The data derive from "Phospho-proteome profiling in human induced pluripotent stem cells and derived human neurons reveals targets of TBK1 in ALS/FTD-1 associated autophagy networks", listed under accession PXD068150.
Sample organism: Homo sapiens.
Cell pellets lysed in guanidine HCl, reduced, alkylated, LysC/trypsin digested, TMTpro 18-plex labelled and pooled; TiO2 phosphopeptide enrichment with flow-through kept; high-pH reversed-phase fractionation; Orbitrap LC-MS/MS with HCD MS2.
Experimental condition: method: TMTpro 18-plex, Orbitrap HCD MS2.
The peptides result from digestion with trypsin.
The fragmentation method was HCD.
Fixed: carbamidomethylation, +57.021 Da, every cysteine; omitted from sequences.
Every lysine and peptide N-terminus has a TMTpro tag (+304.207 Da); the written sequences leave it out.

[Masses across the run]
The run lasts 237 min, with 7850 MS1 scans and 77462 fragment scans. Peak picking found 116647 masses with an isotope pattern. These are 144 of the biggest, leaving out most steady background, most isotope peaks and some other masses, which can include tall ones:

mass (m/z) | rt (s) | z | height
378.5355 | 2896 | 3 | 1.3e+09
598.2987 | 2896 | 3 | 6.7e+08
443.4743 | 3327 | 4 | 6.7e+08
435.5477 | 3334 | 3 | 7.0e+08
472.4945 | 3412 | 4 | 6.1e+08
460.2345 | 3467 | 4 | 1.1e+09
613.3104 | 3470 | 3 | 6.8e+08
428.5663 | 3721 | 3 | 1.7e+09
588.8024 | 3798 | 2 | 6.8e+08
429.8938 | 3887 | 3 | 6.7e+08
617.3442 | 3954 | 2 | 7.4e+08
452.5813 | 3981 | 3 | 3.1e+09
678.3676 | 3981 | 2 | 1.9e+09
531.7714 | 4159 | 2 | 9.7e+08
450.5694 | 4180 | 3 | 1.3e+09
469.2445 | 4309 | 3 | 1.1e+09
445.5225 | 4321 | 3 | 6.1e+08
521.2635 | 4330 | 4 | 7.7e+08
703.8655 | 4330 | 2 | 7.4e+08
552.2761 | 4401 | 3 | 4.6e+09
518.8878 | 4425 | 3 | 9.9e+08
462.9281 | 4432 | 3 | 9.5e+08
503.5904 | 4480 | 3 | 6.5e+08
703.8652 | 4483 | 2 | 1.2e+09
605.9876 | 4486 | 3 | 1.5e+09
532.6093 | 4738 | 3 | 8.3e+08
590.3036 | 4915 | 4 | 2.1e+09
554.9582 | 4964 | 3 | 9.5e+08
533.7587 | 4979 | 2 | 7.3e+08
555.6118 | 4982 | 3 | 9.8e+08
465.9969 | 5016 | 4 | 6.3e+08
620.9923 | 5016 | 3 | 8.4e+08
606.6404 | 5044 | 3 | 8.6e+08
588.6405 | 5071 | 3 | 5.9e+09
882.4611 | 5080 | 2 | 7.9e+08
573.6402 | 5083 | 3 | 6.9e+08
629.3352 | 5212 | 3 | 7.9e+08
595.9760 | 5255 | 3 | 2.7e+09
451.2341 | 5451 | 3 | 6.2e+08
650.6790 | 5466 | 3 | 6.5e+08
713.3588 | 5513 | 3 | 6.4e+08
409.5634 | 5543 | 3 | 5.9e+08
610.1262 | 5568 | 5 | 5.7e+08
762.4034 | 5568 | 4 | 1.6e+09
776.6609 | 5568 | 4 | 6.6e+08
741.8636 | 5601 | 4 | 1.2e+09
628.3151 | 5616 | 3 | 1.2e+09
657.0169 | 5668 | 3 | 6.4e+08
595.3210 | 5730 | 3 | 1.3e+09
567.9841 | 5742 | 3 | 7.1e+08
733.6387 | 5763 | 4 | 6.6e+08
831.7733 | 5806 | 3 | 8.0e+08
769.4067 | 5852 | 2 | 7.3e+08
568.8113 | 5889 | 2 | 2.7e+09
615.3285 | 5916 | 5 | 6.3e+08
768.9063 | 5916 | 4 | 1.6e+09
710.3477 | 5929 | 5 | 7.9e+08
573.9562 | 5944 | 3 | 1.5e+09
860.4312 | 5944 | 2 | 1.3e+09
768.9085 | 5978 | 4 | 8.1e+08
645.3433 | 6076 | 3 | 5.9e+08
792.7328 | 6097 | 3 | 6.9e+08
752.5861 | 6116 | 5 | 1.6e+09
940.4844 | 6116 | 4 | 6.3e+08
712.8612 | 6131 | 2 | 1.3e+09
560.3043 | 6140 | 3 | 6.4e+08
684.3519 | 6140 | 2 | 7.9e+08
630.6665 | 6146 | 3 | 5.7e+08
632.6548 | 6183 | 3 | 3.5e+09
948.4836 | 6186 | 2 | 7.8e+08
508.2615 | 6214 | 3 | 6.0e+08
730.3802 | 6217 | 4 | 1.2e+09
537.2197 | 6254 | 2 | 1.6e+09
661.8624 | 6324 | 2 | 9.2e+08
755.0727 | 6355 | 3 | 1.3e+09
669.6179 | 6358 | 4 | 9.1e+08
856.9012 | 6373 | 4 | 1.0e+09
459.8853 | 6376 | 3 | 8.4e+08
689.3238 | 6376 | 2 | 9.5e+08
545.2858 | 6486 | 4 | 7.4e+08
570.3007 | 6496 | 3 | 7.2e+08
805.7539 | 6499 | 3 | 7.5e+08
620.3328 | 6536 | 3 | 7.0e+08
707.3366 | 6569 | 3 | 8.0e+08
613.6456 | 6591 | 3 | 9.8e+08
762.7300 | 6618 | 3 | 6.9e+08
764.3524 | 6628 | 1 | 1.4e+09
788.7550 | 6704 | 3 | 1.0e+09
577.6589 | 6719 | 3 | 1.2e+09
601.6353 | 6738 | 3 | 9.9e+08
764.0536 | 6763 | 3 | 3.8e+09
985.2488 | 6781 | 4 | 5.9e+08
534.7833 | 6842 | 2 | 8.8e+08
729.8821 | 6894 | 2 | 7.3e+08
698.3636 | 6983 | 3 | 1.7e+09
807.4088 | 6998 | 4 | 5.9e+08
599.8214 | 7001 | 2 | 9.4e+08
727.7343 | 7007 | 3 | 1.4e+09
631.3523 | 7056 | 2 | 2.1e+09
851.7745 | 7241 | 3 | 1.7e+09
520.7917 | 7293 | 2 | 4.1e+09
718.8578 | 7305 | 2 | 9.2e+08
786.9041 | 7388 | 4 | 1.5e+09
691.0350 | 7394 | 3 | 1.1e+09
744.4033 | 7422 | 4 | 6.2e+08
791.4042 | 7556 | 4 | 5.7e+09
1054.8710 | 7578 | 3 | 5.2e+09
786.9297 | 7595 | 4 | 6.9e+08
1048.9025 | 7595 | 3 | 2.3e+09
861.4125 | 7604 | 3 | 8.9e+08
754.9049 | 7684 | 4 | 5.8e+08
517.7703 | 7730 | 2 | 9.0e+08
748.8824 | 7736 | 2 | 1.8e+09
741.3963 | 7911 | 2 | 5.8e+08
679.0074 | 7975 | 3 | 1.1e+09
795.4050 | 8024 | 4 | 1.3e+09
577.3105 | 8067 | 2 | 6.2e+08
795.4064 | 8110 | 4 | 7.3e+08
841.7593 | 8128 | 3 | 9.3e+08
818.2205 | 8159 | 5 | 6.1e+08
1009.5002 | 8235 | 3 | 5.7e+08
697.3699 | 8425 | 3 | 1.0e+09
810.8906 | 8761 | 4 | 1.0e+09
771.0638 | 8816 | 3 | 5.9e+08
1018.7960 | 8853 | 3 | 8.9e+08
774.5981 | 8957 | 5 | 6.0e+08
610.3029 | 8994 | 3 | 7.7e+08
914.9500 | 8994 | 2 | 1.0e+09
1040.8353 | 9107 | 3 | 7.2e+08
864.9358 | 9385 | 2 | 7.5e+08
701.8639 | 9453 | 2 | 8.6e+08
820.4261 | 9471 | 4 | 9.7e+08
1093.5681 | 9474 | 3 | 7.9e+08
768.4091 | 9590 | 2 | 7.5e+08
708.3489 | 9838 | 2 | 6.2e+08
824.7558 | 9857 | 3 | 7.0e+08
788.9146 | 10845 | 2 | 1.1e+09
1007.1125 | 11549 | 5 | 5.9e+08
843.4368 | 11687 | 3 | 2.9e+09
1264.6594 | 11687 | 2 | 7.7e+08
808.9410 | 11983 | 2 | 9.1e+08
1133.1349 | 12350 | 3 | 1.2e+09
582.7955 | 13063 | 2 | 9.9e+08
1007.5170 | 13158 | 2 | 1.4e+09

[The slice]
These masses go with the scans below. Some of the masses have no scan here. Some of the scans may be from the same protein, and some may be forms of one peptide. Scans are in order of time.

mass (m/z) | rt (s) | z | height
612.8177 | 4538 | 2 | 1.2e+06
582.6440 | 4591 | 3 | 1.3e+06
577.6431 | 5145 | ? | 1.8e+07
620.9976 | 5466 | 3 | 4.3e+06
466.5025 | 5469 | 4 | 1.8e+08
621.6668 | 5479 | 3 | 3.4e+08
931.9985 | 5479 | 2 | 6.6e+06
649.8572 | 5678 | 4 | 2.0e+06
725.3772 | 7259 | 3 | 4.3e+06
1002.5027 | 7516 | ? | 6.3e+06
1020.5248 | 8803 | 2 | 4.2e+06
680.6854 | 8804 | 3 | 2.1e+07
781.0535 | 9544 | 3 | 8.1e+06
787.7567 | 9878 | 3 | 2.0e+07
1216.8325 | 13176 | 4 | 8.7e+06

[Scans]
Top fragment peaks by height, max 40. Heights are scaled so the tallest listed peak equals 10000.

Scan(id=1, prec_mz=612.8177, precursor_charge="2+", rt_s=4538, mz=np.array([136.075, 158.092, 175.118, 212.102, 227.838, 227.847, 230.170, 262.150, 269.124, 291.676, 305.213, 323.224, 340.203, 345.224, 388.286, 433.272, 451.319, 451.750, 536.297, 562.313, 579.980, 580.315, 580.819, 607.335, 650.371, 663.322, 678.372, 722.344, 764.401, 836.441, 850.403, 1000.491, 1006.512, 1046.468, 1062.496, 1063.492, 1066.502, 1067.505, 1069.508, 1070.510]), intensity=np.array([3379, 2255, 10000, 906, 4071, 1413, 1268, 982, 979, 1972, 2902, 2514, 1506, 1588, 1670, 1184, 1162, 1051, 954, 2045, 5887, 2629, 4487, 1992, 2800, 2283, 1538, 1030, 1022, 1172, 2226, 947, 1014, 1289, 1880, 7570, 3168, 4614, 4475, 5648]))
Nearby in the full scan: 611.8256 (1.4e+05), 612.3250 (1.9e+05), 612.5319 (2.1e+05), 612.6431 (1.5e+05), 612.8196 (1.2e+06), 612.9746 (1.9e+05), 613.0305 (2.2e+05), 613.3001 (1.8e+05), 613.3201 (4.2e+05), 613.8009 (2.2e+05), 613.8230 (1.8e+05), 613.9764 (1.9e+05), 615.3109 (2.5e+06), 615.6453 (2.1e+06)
Assignments: 175.118 y1; 262.150 y2; 663.322 y5; 433.272 b1; 562.313 b2; 722.344 b3; 850.403 b4; 158.092 y1-NH3; 305.213 intact tag
Assignment: QECQLSR
Probability: 99%
Other contenders: none

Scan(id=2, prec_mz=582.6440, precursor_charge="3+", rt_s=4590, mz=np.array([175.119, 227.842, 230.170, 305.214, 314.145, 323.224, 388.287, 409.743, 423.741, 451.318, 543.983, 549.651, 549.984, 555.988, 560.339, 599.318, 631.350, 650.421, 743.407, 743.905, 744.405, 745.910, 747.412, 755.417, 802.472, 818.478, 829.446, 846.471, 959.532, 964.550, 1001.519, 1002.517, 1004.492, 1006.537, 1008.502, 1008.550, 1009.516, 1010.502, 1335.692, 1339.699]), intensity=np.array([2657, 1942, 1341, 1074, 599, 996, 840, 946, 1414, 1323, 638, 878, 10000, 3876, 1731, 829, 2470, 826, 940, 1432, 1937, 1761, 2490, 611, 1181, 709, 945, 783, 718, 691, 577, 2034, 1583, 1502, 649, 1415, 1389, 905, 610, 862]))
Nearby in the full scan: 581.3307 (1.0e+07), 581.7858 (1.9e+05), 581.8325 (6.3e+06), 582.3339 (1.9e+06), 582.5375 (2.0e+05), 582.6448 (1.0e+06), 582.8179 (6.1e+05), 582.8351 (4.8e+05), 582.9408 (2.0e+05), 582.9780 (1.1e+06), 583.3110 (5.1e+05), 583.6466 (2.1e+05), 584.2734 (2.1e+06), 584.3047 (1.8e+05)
Assignments: 451.318 y1; 846.471 b4; 423.741 b4 2+; 802.472 y5-H3PO4; 829.446 b4-NH3; 599.318 b8-H3PO4 2+; 818.478 a4; 549.984 prec-H3PO4 3+; 305.214 intact tag
Assignment: RQQEPGQS[Phospho]K
Probability: 90%
Other contenders: none

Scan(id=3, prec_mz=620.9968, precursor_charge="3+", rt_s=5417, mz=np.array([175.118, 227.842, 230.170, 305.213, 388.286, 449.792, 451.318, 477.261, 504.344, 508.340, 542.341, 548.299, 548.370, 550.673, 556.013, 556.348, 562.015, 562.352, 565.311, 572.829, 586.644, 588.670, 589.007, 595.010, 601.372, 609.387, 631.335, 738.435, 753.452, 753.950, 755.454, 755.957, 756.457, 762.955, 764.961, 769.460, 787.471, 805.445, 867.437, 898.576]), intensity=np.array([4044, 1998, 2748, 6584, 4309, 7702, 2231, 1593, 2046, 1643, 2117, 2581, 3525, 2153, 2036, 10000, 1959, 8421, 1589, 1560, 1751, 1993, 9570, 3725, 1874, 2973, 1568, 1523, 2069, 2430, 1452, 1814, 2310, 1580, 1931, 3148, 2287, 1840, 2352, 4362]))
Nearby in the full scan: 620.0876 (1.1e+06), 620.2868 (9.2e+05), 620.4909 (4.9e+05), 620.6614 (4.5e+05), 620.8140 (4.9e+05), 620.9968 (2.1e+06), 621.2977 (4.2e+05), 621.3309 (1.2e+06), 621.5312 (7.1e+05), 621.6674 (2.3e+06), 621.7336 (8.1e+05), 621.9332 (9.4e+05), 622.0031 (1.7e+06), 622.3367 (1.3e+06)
Assignments: -
Assignment: unassigned

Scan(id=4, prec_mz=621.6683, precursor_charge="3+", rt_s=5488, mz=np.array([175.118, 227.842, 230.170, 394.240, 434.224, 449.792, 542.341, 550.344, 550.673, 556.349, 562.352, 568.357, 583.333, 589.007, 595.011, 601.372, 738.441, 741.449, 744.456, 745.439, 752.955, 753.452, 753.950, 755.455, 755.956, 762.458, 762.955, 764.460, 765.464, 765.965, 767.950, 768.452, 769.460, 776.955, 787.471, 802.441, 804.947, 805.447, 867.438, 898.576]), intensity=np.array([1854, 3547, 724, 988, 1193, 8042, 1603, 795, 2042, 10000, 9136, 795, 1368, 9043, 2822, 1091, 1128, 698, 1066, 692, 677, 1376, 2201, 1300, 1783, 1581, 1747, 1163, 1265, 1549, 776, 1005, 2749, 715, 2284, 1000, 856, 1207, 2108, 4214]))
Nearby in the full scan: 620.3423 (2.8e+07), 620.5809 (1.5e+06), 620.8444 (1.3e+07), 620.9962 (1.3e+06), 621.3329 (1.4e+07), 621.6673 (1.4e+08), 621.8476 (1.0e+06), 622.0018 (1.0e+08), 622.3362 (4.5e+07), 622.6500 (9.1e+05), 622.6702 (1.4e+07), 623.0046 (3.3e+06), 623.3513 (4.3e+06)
Assignments: 175.118 y1; 898.576 y5; 449.792 y5 2+; 601.372 b3-H3PO4; 867.438 b5-H3PO4; 434.224 b5-H3PO4 2+; 589.007 prec-H3PO4 3+
Assignment: ARS[Phospho]VS[Phospho]PPPKR
Probability: 90%
Other contenders: none

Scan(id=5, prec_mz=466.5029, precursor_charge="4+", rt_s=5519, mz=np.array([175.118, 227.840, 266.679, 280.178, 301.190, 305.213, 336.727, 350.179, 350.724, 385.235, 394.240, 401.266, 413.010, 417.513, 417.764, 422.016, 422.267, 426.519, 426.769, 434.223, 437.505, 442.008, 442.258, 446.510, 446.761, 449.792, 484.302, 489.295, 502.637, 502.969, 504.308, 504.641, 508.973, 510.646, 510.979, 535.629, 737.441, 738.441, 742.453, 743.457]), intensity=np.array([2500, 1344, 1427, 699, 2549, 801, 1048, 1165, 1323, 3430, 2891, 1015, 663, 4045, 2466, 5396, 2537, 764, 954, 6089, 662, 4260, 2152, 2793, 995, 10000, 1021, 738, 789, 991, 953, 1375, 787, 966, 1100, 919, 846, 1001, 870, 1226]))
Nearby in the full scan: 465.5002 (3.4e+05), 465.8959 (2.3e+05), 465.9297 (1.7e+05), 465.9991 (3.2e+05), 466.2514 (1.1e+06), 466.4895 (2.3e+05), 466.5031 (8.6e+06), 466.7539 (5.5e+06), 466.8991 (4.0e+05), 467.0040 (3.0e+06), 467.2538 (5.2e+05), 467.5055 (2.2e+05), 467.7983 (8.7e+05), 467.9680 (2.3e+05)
Assignments: 175.118 y1; 401.266 y4 2+; 449.792 y5 2+; 266.679 b2 2+; 350.179 b3 2+; 484.302 y6-H3PO4 2+; 301.190 b3-H3PO4 2+; 350.724 b4-H3PO4 2+; 434.223 b5-H3PO4 2+; 442.008 prec-H3PO4 4+; 305.213 intact tag; 442.258 prec-H3PO4 4+ isotope
Assignment: ARS[Phospho]VS[Phospho]PPPKR
Probability: 99%
Other contenders: none

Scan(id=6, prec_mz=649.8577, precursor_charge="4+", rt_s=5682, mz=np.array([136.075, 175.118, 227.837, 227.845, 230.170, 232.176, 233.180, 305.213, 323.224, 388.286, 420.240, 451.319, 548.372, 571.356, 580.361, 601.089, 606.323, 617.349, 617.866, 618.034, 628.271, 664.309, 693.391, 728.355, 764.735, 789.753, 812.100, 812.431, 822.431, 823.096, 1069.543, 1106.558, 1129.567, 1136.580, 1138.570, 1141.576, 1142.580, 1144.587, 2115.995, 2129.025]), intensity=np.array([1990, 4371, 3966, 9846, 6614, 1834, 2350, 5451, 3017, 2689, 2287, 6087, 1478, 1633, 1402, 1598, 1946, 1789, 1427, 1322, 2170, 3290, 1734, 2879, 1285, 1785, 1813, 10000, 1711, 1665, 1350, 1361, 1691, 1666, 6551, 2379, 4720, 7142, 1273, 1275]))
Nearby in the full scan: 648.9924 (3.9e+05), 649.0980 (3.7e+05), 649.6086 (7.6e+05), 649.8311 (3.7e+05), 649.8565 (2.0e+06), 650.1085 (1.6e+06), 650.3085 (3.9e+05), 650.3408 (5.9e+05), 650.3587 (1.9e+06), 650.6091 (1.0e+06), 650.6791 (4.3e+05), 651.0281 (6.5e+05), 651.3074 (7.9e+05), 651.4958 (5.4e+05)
Assignments: 451.319 y1; 580.361 y2; 571.356 y4 2+; 693.391 y6 2+; 420.240 b1; 664.309 b3; 606.323 b5 2+; 728.355 b7 2+; 305.213 intact tag
Assignment: DEDKDEDEKEK
Probability: 99%
Other contenders: none

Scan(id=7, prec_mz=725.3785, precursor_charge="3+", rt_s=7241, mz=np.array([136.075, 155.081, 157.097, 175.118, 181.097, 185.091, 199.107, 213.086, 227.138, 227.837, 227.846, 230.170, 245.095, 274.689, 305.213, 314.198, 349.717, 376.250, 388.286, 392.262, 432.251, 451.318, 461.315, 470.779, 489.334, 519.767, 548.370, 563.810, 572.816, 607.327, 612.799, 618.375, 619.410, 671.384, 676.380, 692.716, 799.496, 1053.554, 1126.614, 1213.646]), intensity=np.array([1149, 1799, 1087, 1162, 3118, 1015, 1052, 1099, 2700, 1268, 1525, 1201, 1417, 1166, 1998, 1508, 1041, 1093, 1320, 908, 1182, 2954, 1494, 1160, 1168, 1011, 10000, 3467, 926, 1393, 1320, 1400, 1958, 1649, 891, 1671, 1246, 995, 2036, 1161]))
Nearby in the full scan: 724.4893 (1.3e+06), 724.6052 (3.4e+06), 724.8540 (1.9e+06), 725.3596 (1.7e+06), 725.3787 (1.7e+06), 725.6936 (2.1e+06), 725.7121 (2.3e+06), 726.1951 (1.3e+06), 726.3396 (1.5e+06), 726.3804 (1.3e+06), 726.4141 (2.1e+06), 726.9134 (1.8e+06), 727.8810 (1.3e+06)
Assignments: 451.318 y1; 548.370 y2; 274.689 y2 2+; 619.410 y3; 432.251 y5 2+; 461.315 b1; 519.767 b6 2+; 612.799 b8 2+; 799.496 y5-CH4SO; 314.198 b3-H3PO4 2+; 349.717 b4-H3PO4 2+; 470.779 b6-H3PO4 2+; 1126.614 b8-H3PO4; 563.810 b8-H3PO4 2+; 1213.646 b9-H3PO4; 607.327 b9-H3PO4 2+; 692.716 prec-H3PO4 3+; 157.097 int(SP-CO); 185.091 int(SP); 245.095 int(PM[Oxidation]); 305.213 intact tag
Assignment: RPS[Phospho]ALEADSPM[Oxidation]APK
Probability: 99%
Other contenders: none

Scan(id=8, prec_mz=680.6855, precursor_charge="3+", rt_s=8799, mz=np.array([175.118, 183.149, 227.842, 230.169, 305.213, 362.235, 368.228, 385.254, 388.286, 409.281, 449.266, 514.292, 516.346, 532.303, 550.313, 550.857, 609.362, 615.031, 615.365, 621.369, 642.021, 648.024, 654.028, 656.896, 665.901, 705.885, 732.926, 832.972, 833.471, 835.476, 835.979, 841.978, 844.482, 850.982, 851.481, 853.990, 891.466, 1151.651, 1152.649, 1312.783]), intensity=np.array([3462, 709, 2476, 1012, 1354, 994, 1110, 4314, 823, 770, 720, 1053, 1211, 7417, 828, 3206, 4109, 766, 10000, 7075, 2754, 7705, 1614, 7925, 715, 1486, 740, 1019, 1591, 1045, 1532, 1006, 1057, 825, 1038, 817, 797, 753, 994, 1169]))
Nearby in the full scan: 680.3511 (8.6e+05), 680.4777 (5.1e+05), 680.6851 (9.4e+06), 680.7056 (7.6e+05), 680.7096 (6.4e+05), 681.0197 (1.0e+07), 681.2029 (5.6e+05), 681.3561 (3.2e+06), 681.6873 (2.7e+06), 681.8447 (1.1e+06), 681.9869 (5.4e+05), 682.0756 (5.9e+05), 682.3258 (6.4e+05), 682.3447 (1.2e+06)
Assignments: 175.118 y1; 385.254 y3; 409.281 y4 2+; 516.346 y6 2+; 705.885 y9 2+; 362.235 b1; 449.266 b2; 368.228 y3-NH3; 550.857 y7-H3PO4 2+; 1312.783 y9-H3PO4; 656.896 y9-H3PO4 2+; 532.303 b3-H3PO4; 648.024 prec-H3PO4 3+; 305.213 intact tag
Assignment: GST[Phospho]PDS[Phospho]TLKPLR
Probability: 95%
Other contenders: none

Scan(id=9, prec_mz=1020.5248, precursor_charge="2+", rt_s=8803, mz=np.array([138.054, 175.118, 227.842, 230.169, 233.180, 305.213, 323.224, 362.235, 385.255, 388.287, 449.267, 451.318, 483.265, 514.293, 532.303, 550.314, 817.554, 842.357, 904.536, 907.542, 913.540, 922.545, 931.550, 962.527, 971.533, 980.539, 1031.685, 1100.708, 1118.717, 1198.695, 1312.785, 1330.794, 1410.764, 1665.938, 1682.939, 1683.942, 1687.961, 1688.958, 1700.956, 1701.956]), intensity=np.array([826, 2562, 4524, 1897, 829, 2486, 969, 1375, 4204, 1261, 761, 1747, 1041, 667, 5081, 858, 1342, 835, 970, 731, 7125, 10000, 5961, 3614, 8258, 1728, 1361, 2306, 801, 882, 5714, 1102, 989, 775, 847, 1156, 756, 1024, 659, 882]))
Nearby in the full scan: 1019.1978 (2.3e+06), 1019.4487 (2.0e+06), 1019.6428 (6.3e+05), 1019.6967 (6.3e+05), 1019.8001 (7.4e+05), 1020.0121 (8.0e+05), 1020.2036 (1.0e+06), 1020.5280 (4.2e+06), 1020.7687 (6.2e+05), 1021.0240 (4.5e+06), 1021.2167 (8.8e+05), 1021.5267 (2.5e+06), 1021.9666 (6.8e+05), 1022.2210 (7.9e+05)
The same neutral mass as scan 8, in a different charge state and at about the same time. Shared peaks include scan 8's b1, b2, y1 and y3.
Assignments: 175.118 y1; 385.255 y3; 817.554 y4; 1031.685 y6; 1198.695 y7; 1410.764 y9; 362.235 b1; 449.267 b2; 842.357 b5; 1100.708 y7-H3PO4; 1312.785 y9-H3PO4; 532.303 b3-H3PO4; 971.533 prec-H3PO4 2+; 305.213 intact tag
Assignment: GST[Phospho]PDS[Phospho]TLKPLR
Probability: 98%
Other contenders: none

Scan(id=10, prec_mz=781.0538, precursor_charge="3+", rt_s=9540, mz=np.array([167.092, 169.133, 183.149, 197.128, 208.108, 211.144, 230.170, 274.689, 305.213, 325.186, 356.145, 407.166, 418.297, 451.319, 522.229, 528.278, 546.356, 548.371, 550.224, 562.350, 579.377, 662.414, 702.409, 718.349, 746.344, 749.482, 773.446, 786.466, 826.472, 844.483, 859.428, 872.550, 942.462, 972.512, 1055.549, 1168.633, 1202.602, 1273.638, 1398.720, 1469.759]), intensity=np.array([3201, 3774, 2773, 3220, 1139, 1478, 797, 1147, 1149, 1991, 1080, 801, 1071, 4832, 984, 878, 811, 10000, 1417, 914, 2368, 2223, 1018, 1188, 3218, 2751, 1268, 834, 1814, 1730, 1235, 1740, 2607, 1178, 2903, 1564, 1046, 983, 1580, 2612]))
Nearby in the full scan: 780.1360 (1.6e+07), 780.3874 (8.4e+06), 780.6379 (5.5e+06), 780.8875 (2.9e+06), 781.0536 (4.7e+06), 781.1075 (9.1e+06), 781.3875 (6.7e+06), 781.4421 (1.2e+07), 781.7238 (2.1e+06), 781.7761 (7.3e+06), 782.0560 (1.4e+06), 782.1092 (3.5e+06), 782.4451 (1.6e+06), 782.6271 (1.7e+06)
Assignments: 451.319 y1; 579.377 y2; 749.482 y4; 418.297 b1; 546.356 b3; 942.462 b7; 562.350 y2-NH3; 702.409 b5-H3PO4; 773.446 b6-H3PO4; 844.483 b7-H3PO4; 305.213 intact tag
Assignment: LAGSS[Phospho]AASS[Phospho]PNGQGLQK
Probability: 50%
Other contenders: LAGS[Phospho]SAASS[Phospho]PNGQGLQK, probability 40%; LAGSS[Phospho]AAS[Phospho]SPNGQGLQK, probability 5%

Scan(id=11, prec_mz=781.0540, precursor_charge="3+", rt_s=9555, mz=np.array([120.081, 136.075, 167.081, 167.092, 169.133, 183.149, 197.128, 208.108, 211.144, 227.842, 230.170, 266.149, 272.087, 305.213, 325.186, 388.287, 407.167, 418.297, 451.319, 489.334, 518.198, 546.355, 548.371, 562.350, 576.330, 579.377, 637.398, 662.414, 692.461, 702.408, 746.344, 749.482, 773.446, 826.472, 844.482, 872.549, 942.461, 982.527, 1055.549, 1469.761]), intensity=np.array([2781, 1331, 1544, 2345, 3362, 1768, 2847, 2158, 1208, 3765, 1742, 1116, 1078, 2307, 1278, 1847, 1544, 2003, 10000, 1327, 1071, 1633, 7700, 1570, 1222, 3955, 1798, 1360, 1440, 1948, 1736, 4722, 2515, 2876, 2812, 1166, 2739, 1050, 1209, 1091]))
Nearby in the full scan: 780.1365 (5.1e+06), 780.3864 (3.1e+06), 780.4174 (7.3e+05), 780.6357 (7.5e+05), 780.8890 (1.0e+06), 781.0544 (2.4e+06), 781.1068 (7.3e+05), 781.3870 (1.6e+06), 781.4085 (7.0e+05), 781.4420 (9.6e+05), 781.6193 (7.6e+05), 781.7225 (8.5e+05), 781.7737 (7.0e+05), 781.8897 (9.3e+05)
Assignments: 451.319 y1; 579.377 y2; 692.461 y3; 749.482 y4; 418.297 b1; 489.334 b2; 546.355 b3; 942.461 b7; 562.350 y2-NH3; 702.408 b5-H3PO4; 773.446 b6-H3PO4; 844.482 b7-H3PO4; 305.213 intact tag
Assignment: LAGSS[Phospho]AASS[Phospho]PNGQGLQK
Probability: 55%
Other contenders: LAGS[Phospho]SAASS[Phospho]PNGQGLQK, probability 35%; LAGSS[Phospho]AAS[Phospho]SPNGQGLQK, probability 5%

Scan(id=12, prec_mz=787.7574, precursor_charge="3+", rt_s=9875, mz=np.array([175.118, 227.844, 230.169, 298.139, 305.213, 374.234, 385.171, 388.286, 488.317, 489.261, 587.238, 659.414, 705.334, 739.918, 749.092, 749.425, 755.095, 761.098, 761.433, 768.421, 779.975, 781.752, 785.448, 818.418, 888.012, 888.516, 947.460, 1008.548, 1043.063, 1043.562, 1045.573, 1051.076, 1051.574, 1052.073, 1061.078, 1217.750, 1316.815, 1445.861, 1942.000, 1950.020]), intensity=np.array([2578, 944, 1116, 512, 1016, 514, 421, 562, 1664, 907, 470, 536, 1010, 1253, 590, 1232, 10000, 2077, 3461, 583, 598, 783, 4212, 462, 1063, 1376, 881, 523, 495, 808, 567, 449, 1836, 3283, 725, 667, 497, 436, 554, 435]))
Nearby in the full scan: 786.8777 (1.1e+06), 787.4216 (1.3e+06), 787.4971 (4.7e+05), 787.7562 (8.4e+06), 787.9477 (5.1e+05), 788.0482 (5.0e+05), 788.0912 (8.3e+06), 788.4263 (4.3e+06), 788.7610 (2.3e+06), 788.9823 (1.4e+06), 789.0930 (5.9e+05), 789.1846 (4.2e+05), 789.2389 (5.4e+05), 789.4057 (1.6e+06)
Assignments: 175.118 y1; 488.317 y4; 785.448 y7; 1217.750 y8; 1316.815 y9; 1445.861 y10; 779.975 y11 2+; 888.012 y13 2+; 587.238 b2; 768.421 y7-NH3; 489.261 b2-H3PO4; 705.334 b4-H3PO4; 818.418 b5-H3PO4; 947.460 b6-H3PO4; 739.918 b8-H3PO4 2+; 755.095 prec-H3PO4 3+; 781.752 prec-H2O 3+; 298.139 int(PAE); 385.171 int(PAES); 305.213 intact tag; 888.516 y13 2+ isotope
Assignment: S[Phospho]DSELEVKPAESLLR
Probability: 99%
Other contenders: none

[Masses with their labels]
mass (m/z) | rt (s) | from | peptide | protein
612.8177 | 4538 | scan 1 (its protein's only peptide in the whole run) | QECQLSR | KANK2 (rests on one peptide)
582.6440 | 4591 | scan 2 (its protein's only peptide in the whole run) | RQQEPGQS[Phospho]K | KIF23 (rests on one peptide)
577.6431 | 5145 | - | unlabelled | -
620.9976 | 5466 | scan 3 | unlabelled | -
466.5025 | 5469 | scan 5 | ARS[Phospho]VS[Phospho]PPPKR | SRSF6
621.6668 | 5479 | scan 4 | ARS[Phospho]VS[Phospho]PPPKR | SRSF6
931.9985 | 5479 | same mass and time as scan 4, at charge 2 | ARS[Phospho]VS[Phospho]PPPKR | SRSF6
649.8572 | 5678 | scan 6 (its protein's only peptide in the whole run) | DEDKDEDEKEK | UBE3A (rests on one peptide)
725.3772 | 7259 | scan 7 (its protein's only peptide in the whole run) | RPS[Phospho]ALEADSPM[Oxidation]APK | KIF18B (rests on one peptide)
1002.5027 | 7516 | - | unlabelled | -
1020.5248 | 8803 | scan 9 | GST[Phospho]PDS[Phospho]TLKPLR | ZNF423
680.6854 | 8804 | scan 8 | GST[Phospho]PDS[Phospho]TLKPLR | ZNF423
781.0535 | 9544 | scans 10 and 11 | LAGSS[Phospho]AASS[Phospho]PNGQGLQK (site uncertain) | ZNF423
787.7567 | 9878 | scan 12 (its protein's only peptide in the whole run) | S[Phospho]DSELEVKPAESLLR | LPIN2 (rests on one peptide)
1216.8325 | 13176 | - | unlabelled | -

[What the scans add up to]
- Scans 8, 9, 10 and 11: 2 peptides of Zinc finger protein 423 (ZNF423, Q2M1K9). These scans cover residues 381-392 and 1046-1062 of its 1284 residues.